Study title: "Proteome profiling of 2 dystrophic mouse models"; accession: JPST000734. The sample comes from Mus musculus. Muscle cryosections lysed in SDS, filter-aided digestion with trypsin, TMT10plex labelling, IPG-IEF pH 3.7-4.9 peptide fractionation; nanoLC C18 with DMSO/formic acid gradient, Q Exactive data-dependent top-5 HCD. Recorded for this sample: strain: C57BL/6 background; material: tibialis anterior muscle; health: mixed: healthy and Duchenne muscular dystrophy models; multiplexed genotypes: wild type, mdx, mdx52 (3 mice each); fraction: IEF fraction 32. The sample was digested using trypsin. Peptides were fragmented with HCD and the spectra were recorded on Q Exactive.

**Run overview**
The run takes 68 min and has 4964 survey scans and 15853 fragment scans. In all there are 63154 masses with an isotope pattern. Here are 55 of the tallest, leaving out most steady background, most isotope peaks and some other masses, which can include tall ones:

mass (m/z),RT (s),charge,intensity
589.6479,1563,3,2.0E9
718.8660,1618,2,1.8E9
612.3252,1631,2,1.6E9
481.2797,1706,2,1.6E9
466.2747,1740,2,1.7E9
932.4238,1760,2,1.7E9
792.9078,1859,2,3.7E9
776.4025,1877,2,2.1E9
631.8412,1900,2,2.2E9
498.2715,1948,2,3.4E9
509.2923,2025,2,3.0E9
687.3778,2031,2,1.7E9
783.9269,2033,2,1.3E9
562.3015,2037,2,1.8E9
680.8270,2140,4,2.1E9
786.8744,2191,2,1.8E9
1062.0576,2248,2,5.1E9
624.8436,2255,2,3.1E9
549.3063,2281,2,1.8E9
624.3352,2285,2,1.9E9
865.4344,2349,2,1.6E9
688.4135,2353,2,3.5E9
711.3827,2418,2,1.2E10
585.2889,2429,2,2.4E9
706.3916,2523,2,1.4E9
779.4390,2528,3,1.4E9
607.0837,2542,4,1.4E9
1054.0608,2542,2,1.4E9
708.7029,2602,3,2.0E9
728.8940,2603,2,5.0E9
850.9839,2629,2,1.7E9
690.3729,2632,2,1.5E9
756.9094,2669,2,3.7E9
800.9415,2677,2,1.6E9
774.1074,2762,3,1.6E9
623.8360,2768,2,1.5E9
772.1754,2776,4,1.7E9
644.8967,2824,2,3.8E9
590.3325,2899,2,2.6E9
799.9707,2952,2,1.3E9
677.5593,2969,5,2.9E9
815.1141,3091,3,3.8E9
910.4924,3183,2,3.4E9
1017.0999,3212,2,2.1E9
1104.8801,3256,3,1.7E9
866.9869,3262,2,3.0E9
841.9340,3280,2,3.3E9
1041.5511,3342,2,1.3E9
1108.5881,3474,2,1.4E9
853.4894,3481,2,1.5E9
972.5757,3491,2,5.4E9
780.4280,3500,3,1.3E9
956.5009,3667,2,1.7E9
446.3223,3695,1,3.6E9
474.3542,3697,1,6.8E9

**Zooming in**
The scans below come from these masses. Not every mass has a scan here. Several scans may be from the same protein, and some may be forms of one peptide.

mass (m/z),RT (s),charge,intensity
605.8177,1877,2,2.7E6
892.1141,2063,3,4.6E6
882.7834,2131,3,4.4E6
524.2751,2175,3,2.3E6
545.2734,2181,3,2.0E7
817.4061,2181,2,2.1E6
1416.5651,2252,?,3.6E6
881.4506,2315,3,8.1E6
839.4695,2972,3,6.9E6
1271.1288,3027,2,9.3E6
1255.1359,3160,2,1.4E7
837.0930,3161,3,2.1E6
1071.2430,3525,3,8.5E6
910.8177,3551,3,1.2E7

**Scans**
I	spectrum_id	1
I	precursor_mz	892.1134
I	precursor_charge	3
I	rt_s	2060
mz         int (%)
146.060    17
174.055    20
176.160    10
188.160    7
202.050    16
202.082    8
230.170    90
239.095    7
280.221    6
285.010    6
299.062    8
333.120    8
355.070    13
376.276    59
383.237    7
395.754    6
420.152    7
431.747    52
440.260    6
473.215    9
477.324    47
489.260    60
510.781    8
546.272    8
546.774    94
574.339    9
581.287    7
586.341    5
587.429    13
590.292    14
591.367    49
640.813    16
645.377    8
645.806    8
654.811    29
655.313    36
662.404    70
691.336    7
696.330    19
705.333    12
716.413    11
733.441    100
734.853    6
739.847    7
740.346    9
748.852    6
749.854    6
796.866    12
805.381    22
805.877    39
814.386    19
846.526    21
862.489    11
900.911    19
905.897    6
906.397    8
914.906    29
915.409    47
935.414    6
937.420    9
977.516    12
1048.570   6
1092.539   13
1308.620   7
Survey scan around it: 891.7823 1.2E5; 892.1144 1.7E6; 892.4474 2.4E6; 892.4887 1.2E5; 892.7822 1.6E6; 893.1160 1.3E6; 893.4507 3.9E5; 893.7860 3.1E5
Ion assignments:
m/z 376.28: y1 +K[+229.1629]
m/z 477.32: y2 +T
m/z 591.37: y3 +N
m/z 662.40: y4 +A
m/z 733.44: y5 +A
m/z 846.53: y6 +I
m/z 587.43: b1 +[+229.1629]-K[+229.1629]
m/z 862.49: b3 +C[+57.0215]D
m/z 431.75: b3++
m/z 977.52: b4 +D
m/z 489.26: b4++
m/z 1092.54: b5 +D
m/z 546.77: b5++
m/z 590.29: b6++ +S
m/z 1308.62: b7 +E
m/z 654.81: b7++
m/z 705.33: b8++ +T
m/z 748.85: b9++ +S
m/z 805.88: b10++ +N
m/z 914.91: b11++ +W[+31.9898]
m/z 574.34: y3-NH3
m/z 645.38: y4-NH3
m/z 716.41: y5-NH3
m/z 581.29: b6-H2O++
m/z 645.81: b7-H2O++
m/z 696.33: b8-H2O++
m/z 739.85: b9-H2O++
m/z 796.87: b10-H2O++
m/z 905.90: b11-H2O++
m/z 906.40: b11-NH3++
m/z 202.08: internal SN
m/z 333.12: internal NW[+31.9898]
m/z 420.15: internal SNW[+31.9898]
m/z 230.17: intact tag
m/z 655.31: b7++ M+1
m/z 740.35: b9-H2O++ M+1
m/z 915.41: b11++ M+1
Proposed peptide: [+229.1629]-K[+229.1629]C[+57.0215]DDDSETSNW[+31.9898]IAANTK[+229.1629] - high
Source protein: E3 ubiquitin-protein ligase ARIH1 (Arih1, Q9Z1K5)

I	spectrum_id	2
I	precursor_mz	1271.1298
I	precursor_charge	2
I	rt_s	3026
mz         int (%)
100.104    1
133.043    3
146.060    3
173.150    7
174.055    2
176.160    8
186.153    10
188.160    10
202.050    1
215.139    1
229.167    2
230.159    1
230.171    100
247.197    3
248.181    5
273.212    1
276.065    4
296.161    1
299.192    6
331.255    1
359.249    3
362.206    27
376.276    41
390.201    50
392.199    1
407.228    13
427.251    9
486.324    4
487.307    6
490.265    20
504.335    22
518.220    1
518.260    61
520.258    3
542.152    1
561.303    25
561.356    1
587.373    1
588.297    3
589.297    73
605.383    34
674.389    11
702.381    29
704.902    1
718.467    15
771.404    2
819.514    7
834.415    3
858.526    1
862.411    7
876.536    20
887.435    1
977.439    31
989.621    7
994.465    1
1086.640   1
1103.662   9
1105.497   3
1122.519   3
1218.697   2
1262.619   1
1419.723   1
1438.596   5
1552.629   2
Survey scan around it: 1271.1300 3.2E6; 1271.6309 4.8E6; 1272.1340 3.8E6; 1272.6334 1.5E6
Ion assignments:
m/z 376.28: y1 +K[+229.1629]
m/z 504.34: y2 +Q
m/z 605.38: y3 +T
m/z 718.47: y4 +L
m/z 819.51: y5 +T
m/z 876.54: y6 +G
m/z 989.62: y7 +L
m/z 1103.66: y8 +N
m/z 1218.70: y9 +D
m/z 390.20: b1 +[+229.1629]-C[+57.0215]
m/z 518.26: b2 +Q
m/z 589.30: b3 +A
m/z 702.38: b4 +I
m/z 862.41: b5 +C[+57.0215]
m/z 977.44: b6 +D
m/z 1105.50: b7 +Q
m/z 1438.60: b9 +W[+31.9898]D
m/z 1552.63: b10 +N
m/z 359.25: y1-NH3
m/z 486.32: y2-H2O
m/z 487.31: y2-NH3
m/z 587.37: y3-H2O
m/z 858.53: y6-H2O
m/z 1086.64: y8-NH3
m/z 1419.72: y10-NH3
m/z 362.21: a1
m/z 490.27: a2
m/z 561.30: a3
m/z 674.39: a4
m/z 834.42: a5
m/z 1262.62: parent-NH3++
m/z 215.14: internal TL
m/z 276.07: internal C[+57.0215]D
m/z 133.04: immonium C(cam)
m/z 230.17: intact tag
Proposed peptide: [+229.1629]-C[+57.0215]QAIC[+57.0215]DQW[+31.9898]DNLGTLTQK[+229.1629] - high
Source protein: Alpha-actinin-3 (Actn3, O88990)

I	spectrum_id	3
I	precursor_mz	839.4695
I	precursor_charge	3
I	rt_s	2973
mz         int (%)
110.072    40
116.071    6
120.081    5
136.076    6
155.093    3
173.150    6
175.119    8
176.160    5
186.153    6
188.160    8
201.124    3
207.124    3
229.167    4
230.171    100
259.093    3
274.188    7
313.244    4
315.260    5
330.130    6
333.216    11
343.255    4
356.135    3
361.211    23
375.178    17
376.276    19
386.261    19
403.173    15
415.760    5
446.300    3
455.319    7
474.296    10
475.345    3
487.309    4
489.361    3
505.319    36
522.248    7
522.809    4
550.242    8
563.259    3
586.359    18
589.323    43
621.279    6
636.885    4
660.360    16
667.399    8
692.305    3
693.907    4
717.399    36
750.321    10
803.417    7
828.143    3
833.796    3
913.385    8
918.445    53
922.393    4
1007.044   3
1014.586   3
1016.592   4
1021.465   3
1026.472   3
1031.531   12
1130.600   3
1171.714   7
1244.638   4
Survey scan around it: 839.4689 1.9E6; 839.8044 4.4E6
Ion assignments:
m/z 376.28: y1 +K[+229.1629]
m/z 505.32: y2 +E
m/z 717.40: y4 +PD
m/z 1171.71: y6 +PK[+229.1629]
m/z 586.36: y6++
m/z 636.89: y7++ +T
m/z 693.91: y8++ +N
m/z 361.21: b1 +[+229.1629]-M
m/z 474.30: b2 +L
m/z 589.32: b3 +D
m/z 660.36: b4 +A
m/z 803.42: b5 +E[+14.0157]
m/z 918.45: b6 +D
m/z 1031.53: b7 +I
m/z 1130.60: b8 +V
m/z 1244.64: b9 +N
m/z 487.31: y2-H2O
m/z 333.22: a1
m/z 446.30: a2
m/z 833.80: parent-NH3+++
m/z 259.09: internal E[+14.0157]D
m/z 330.13: internal DAE[+14.0157]
m/z 455.32: internal PK[+229.1629]
m/z 667.40: internal PK[+229.1629]PD
m/z 230.17: intact tag
Proposed peptide: [+229.1629]-MLDAE[+14.0157]DIVNTPK[+229.1629]PDEK[+229.1629] - high
Source protein: Alpha-actinin-3 (Actn3, O88990)

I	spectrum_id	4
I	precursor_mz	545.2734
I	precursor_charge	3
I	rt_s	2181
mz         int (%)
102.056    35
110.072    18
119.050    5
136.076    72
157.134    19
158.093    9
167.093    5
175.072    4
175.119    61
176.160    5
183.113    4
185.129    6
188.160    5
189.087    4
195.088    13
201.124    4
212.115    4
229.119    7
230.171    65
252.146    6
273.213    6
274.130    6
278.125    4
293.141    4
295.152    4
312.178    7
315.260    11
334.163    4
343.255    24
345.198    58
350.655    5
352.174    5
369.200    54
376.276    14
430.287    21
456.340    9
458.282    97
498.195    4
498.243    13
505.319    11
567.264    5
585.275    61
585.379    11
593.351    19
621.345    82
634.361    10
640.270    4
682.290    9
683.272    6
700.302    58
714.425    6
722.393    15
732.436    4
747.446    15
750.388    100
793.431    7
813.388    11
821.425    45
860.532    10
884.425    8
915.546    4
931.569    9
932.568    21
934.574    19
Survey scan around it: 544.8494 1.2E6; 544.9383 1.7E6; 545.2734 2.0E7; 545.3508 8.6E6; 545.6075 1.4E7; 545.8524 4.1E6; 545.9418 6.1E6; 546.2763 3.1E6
Ion assignments:
m/z 175.12: y1 +R
m/z 312.18: y2 +H
m/z 369.20: y3 +G
m/z 498.24: y4 +E
m/z 585.28: y5 +S
m/z 293.14: y5++
m/z 700.30: y6 +D
m/z 350.66: y6++
m/z 813.39: y7 +I
m/z 884.43: y8 +A
m/z 345.20: b1 +[+229.1629]-D
m/z 458.28: b2 +L
m/z 621.35: b3 +Y
m/z 750.39: b4 +E
m/z 821.43: b5 +A
m/z 158.09: y1-NH3
m/z 295.15: y2-NH3
m/z 352.17: y3-NH3
m/z 567.26: y5-H2O
m/z 682.29: y6-H2O
m/z 683.27: y6-NH3
m/z 430.29: a2
m/z 593.35: a3
m/z 722.39: a4
m/z 793.43: a5
m/z 157.13: internal AI-CO
m/z 167.09: internal GH-CO
m/z 185.13: internal AI
m/z 195.09: internal GH
m/z 201.12: internal ID-CO
m/z 229.12: internal ID
m/z 102.06: immonium E
m/z 110.07: immonium H
m/z 136.08: immonium Y
m/z 230.17: intact tag
Proposed peptide: [+229.1629]-DLYEAIDSEGHR - very high
Source protein: Small integral membrane protein 8 (Smim8, Q9CQQ0)

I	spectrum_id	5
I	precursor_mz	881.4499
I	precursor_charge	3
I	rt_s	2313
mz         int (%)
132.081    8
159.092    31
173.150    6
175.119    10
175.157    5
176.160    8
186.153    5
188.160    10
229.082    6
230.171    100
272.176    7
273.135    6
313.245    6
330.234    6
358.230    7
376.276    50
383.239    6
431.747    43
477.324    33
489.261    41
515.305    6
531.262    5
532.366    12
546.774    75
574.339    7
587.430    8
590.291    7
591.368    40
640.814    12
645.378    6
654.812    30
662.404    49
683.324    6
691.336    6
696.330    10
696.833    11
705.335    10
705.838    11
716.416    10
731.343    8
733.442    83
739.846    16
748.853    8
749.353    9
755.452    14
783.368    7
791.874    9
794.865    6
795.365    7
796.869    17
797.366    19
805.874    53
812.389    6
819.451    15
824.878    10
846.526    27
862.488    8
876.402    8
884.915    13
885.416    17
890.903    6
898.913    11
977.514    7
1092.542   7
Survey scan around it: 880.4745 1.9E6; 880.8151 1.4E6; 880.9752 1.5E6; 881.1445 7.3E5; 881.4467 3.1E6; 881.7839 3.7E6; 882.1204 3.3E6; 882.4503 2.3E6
Against scan 1, this peptide measures about 31.99 Da lighter. The peaks in common include scan 1's b9++, b10++, y1, y2, y3, y4, y5 and y6. Shifted by that mass, divided by the ion's charge: that scan's b11++ to 898.91.
Ion assignments:
m/z 376.28: y1 +K[+229.1629]
m/z 477.32: y2 +T
m/z 591.37: y3 +N
m/z 662.40: y4 +A
m/z 733.44: y5 +A
m/z 846.53: y6 +I
m/z 587.43: b1 +[+229.1629]-K[+229.1629]
m/z 862.49: b3 +C[+57.0215]D
m/z 431.75: b3++
m/z 977.51: b4 +D
m/z 489.26: b4++
m/z 1092.54: b5 +D
m/z 546.77: b5++
m/z 590.29: b6++ +S
m/z 654.81: b7++ +E
m/z 705.34: b8++ +T
m/z 748.85: b9++ +S
m/z 805.87: b10++ +N
m/z 898.91: b11++ +W
m/z 574.34: y3-NH3
m/z 645.38: y4-NH3
m/z 716.42: y5-NH3
m/z 696.33: b8-H2O++
m/z 739.85: b9-H2O++
m/z 796.87: b10-H2O++
m/z 797.37: b10-NH3++
m/z 159.09: immonium W
m/z 230.17: intact tag
m/z 696.83: b8-H2O++ M+1
m/z 705.84: b8++ M+1
m/z 749.35: b9++ M+1
Proposed peptide: [+229.1629]-K[+229.1629]C[+57.0215]DDDSETSNWIAANTK[+229.1629] - very high
Source protein: E3 ubiquitin-protein ligase ARIH1 (Arih1, Q9Z1K5)

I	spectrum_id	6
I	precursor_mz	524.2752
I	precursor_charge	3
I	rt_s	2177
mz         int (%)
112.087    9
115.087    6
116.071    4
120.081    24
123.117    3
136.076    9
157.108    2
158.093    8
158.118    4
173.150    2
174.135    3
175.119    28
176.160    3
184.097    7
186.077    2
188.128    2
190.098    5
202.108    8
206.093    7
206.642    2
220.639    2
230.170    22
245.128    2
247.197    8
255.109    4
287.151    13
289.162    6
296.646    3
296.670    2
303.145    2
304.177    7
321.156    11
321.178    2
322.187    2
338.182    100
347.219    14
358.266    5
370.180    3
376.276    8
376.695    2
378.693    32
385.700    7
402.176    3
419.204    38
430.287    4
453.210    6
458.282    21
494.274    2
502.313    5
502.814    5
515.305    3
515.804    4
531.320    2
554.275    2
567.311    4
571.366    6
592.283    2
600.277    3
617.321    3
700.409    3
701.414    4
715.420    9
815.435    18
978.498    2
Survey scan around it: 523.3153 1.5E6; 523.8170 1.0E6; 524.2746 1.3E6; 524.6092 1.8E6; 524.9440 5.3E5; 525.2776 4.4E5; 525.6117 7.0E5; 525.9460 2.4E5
Ion assignments:
m/z 175.12: y1 +R
m/z 338.18: y2 +Y
m/z 453.21: y3 +D
m/z 378.69: y5++ +FR
m/z 458.28: b1 +[+229.1629]-K[+100.0160]
m/z 571.37: b2 +L
m/z 700.41: b3 +E
m/z 815.44: b4 +D
m/z 617.32: b7++ +FRD
m/z 157.11: y1-H2O
m/z 158.09: y1-NH3
m/z 321.16: y2-NH3
m/z 592.28: y4-NH3
m/z 296.65: y4-NH3++
m/z 370.18: y5-NH3++
m/z 430.29: a1
m/z 304.18: internal FR
m/z 419.20: internal DFR
m/z 112.09: immonium R-NH3
m/z 120.08: immonium F
m/z 136.08: immonium Y
m/z 230.17: intact tag
Proposed peptide: [+229.1629]-K[+100.0160]LEDFRDYR - high
Source protein: Alpha-actinin-3 (Actn3, O88990) (or a close relative)

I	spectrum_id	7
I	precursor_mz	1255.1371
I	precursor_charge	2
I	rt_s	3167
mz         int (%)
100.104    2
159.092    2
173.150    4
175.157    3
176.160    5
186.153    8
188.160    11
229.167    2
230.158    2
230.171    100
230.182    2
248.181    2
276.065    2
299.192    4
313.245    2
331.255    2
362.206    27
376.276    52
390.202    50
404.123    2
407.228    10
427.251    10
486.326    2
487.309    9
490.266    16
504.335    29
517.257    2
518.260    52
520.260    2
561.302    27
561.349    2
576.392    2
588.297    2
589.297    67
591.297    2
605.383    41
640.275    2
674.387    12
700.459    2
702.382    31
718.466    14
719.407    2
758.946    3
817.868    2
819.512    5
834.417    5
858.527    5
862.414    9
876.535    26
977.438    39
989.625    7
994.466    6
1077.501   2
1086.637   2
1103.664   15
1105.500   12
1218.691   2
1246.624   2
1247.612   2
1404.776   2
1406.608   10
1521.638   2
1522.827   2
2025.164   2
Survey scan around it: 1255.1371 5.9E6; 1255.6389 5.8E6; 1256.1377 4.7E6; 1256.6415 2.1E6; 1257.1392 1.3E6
Compared with scan 2, this peptide measures about 31.99 Da lighter. The peaks in common include that scan's y2, y3, y4, y5, y6, y7, y8 and y9. Moved by the same mass: that scan's b9 to 1406.61.
Ion assignments:
m/z 376.28: y1 +K[+229.1629]
m/z 504.34: y2 +Q
m/z 605.38: y3 +T
m/z 718.47: y4 +L
m/z 819.51: y5 +T
m/z 876.54: y6 +G
m/z 989.63: y7 +L
m/z 1103.66: y8 +N
m/z 1218.69: y9 +D
m/z 1404.78: y10 +W
m/z 390.20: b1 +[+229.1629]-C[+57.0215]
m/z 518.26: b2 +Q
m/z 589.30: b3 +A
m/z 702.38: b4 +I
m/z 862.41: b5 +C[+57.0215]
m/z 977.44: b6 +D
m/z 1105.50: b7 +Q
m/z 1406.61: b9 +WD
m/z 486.33: y2-H2O
m/z 487.31: y2-NH3
m/z 700.46: y4-H2O
m/z 858.53: y6-H2O
m/z 1086.64: y8-NH3
m/z 362.21: a1
m/z 490.27: a2
m/z 561.30: a3
m/z 674.39: a4
m/z 834.42: a5
m/z 1077.50: a7
m/z 1246.62: parent-NH3++
m/z 276.07: internal C[+57.0215]D
m/z 404.12: internal C[+57.0215]DQ
m/z 159.09: immonium W
m/z 230.17: intact tag
Proposed peptide: [+229.1629]-C[+57.0215]QAIC[+57.0215]DQWDNLGTLTQK[+229.1629] - very high
Source protein: Alpha-actinin-3 (Actn3, O88990)

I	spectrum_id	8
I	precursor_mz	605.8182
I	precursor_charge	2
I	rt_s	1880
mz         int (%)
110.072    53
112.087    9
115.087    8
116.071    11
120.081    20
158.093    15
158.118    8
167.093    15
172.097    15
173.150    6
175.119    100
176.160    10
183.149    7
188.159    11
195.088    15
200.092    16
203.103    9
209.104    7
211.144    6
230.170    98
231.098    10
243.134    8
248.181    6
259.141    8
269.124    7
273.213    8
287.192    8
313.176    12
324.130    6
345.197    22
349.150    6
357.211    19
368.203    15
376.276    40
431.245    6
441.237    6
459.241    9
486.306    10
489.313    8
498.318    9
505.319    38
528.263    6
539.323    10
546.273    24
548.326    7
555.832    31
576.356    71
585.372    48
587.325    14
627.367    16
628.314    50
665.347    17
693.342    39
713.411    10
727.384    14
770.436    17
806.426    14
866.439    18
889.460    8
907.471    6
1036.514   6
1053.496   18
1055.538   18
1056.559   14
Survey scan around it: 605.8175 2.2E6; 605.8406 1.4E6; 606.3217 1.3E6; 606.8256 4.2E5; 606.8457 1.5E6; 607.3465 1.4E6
Ion assignments:
m/z 175.12: y1 +R
m/z 866.44: y7
m/z 345.20: b1 +[+229.1629]-D
m/z 459.24: b2 +N
m/z 546.27: b3 +S
m/z 693.34: b4 +F
m/z 806.43: b5 +I
m/z 907.47: b6 +T
m/z 1036.51: b7 +E
m/z 158.09: y1-NH3
m/z 528.26: b3-H2O
m/z 889.46: b6-H2O
m/z 431.25: a2
m/z 665.35: a4
m/z 349.15: internal NSF
m/z 112.09: immonium R-NH3
m/z 120.08: immonium F
m/z 230.17: intact tag
Proposed peptide: [+229.1629]-DNSFITER - very high
Source protein: Sp110 nuclear body protein (Sp110, Q8BVK9)

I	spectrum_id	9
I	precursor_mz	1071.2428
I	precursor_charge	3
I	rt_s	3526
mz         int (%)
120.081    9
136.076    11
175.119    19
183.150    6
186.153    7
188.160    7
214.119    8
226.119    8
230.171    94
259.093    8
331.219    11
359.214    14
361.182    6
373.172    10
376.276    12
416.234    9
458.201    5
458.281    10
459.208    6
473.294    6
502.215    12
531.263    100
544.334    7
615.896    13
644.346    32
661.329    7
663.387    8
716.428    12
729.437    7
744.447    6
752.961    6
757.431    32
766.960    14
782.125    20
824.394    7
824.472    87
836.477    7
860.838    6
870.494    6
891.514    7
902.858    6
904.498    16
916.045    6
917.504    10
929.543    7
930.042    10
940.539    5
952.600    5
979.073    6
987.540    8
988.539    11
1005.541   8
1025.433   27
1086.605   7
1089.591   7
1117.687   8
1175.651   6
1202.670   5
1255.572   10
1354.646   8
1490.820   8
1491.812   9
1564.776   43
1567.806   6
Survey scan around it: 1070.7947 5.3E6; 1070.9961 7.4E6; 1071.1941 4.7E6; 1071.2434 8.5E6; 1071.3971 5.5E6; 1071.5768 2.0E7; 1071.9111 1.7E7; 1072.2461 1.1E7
Ion assignments:
m/z 175.12: y1 +R
m/z 361.18: y3 +GE
m/z 661.33: y6 +SVN
m/z 824.39: y7 +Y
m/z 1255.57: y10 +NVW[+31.9898]
m/z 1354.65: y11 +V
m/z 1564.78: y13 +PI
m/z 359.21: b1 +[+229.1629]-E
m/z 416.23: b2 +G
m/z 531.26: b3 +D
m/z 644.35: b4 +L
m/z 757.43: b5 +L
m/z 904.50: b6 +F
m/z 1005.54: b7 +T
m/z 1175.65: b9 +VA
m/z 766.96: b10++ +K[+229.1629]
m/z 824.47: b11++ +D
m/z 929.54: b13++ +PI
m/z 979.07: b14++ +V
m/z 458.20: y4-NH3
m/z 1025.43: y8-NH3
m/z 987.54: b7-H2O
m/z 1086.61: b8-H2O
m/z 331.22: a1
m/z 729.44: a5
m/z 214.12: internal VN
m/z 473.29: internal K[+229.1629]D
m/z 544.33: internal AK[+229.1629]D
m/z 120.08: immonium F
m/z 136.08: immonium Y
m/z 230.17: intact tag
m/z 930.04: b13++ M+1
Proposed peptide: [+229.1629]-EGDLLFTVAK[+229.1629]DPIVNVW[+31.9898]YSVNGER - high
Source protein: Eukaryotic translation initiation factor 3 subunit I (Eif3i, Q9QZD9)

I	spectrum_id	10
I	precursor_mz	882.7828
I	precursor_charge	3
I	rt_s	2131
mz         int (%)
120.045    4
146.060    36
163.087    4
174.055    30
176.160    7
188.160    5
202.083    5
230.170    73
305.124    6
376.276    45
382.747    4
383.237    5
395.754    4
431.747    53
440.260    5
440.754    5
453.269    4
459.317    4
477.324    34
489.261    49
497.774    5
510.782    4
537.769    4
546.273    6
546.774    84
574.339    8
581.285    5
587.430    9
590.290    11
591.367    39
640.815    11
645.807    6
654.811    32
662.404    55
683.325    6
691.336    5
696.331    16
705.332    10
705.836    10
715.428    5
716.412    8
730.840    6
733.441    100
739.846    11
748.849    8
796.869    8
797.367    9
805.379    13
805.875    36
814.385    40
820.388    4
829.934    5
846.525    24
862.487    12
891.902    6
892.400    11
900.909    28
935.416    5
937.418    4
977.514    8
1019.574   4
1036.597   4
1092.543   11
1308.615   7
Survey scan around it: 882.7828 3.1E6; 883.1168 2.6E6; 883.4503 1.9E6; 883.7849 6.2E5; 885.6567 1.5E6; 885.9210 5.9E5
Relative to scan 5, the neutral mass is about 4.00 Da heavier. Shared peaks include that scan's b9++, b10++, y1, y2, y3, y4, y5 and y6. Moved by the same mass, divided by the ion's charge: that scan's b11++ to 900.91.
Ion assignments:
m/z 376.28: y1 +K[+229.1629]
m/z 477.32: y2 +T
m/z 591.37: y3 +N
m/z 662.40: y4 +A
m/z 733.44: y5 +A
m/z 846.53: y6 +I
m/z 1036.60: y7 +W[+3.9949]
m/z 587.43: b1 +[+229.1629]-K[+229.1629]
m/z 862.49: b3 +C[+57.0215]D
m/z 431.75: b3++
m/z 977.51: b4 +D
m/z 489.26: b4++
m/z 1092.54: b5 +D
m/z 546.77: b5++
m/z 590.29: b6++ +S
m/z 1308.62: b7 +E
m/z 654.81: b7++
m/z 705.33: b8++ +T
m/z 748.85: b9++ +S
m/z 805.88: b10++ +N
m/z 900.91: b11++ +W[+3.9949]
m/z 459.32: y2-H2O
m/z 574.34: y3-NH3
m/z 715.43: y5-H2O
m/z 716.41: y5-NH3
m/z 1019.57: y7-NH3
m/z 537.77: b5-H2O++
m/z 581.29: b6-H2O++
m/z 645.81: b7-H2O++
m/z 696.33: b8-H2O++
m/z 739.85: b9-H2O++
m/z 796.87: b10-H2O++
m/z 797.37: b10-NH3++
m/z 891.90: b11-H2O++
m/z 892.40: b11-NH3++
m/z 202.08: internal SN
m/z 305.12: internal NW[+3.9949]
m/z 230.17: intact tag
m/z 705.84: b8++ M+1
Proposed peptide: [+229.1629]-K[+229.1629]C[+57.0215]DDDSETSNW[+3.9949]IAANTK[+229.1629] - high
Source protein: E3 ubiquitin-protein ligase ARIH1 (Arih1, Q9Z1K5)

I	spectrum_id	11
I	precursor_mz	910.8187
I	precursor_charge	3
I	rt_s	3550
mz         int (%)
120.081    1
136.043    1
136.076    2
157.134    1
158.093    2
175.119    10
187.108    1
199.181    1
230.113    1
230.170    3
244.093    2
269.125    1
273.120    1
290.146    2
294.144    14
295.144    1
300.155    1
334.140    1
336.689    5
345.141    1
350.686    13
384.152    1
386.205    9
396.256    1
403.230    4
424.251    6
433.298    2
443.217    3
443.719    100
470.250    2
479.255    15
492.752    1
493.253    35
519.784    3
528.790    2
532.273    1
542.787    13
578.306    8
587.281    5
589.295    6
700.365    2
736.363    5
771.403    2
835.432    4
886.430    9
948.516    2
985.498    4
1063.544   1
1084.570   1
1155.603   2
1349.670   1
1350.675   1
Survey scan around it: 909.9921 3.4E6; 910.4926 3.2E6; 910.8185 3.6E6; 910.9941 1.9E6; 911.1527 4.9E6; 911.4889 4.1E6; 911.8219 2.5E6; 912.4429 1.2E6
Ion assignments:
m/z 175.12: y1 +R
m/z 290.15: y2 +D
m/z 403.23: y3 +I
m/z 532.27: y4 +E
m/z 589.30: y5 +G
m/z 736.36: y6 +F
m/z 835.43: y7 +V
m/z 948.52: y8 +I
m/z 1063.54: y9 +D
m/z 1349.67: y12 +GTQ
m/z 424.25: b2 +[+229.1629]-GH
m/z 587.28: b3 +M[+31.9898]
m/z 294.14: b3++
m/z 700.37: b4 +L
m/z 350.69: b4++
m/z 771.40: b5 +A
m/z 386.21: b5++
m/z 886.43: b6 +D
m/z 443.72: b6++
m/z 985.50: b7 +V
m/z 493.25: b7++
m/z 1084.57: b8 +V
m/z 542.79: b8++
m/z 1155.60: b9 +A
m/z 578.31: b9++
m/z 158.09: y1-NH3
m/z 273.12: y2-NH3
m/z 396.26: a2
m/z 230.11: internal TQ
m/z 244.09: internal QD
m/z 300.16: internal LAD
m/z 334.14: internal FGE
m/z 345.14: internal TQD
m/z 120.08: immonium F
m/z 230.17: intact tag
m/z 1350.68: y12 M+1
Proposed peptide: [+229.1629]-GHM[+31.9898]LADVVAIIGTQDIVFGEIDR - high
Source protein: NADH dehydrogenase [ubiquinone] iron-sulfur protein 2, mitochondrial (Ndufs2, Q91WD5)

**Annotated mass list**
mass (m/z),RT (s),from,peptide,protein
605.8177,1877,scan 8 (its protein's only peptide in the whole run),[+229.1629]-DNSFITER,Sp110 (rests on one peptide)
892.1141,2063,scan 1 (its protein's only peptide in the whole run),[+229.1629]-K[+229.1629]C[+57.0215]DDDSETSNW[+31.9898]IAANTK[+229.1629],Arih1 (rests on one peptide)
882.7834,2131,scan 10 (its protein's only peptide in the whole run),[+229.1629]-K[+229.1629]C[+57.0215]DDDSETSNW[+3.9949]IAANTK[+229.1629],Arih1 (rests on one peptide)
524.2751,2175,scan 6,[+229.1629]-K[+100.0160]LEDFRDYR,Actn3 (or a close relative)
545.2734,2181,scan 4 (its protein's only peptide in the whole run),[+229.1629]-DLYEAIDSEGHR,Smim8 (rests on one peptide)
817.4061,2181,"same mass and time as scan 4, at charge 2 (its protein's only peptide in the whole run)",[+229.1629]-DLYEAIDSEGHR,Smim8 (rests on one peptide)
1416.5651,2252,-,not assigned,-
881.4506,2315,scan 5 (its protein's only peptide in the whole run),[+229.1629]-K[+229.1629]C[+57.0215]DDDSETSNWIAANTK[+229.1629],Arih1 (rests on one peptide)
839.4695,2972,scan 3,[+229.1629]-MLDAE[+14.0157]DIVNTPK[+229.1629]PDEK[+229.1629],Actn3
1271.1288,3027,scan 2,[+229.1629]-C[+57.0215]QAIC[+57.0215]DQW[+31.9898]DNLGTLTQK[+229.1629],Actn3
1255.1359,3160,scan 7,[+229.1629]-C[+57.0215]QAIC[+57.0215]DQWDNLGTLTQK[+229.1629],Actn3
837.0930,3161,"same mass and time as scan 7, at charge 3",[+229.1629]-C[+57.0215]QAIC[+57.0215]DQWDNLGTLTQK[+229.1629],Actn3
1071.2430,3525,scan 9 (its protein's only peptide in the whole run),[+229.1629]-EGDLLFTVAK[+229.1629]DPIVNVW[+31.9898]YSVNGER,Eif3i (rests on one peptide)
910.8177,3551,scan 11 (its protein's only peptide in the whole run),[+229.1629]-GHM[+31.9898]LADVVAIIGTQDIVFGEIDR,Ndufs2 (rests on one peptide)

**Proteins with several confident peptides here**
- Scans 2, 3, 6 and 7: 3 peptides of Alpha-actinin-3 (Actn3, O88990). These scans cover residues 234-249, 325-333 and 489-505 of its 900 residues. 1 of the peptides could also come from a close relative.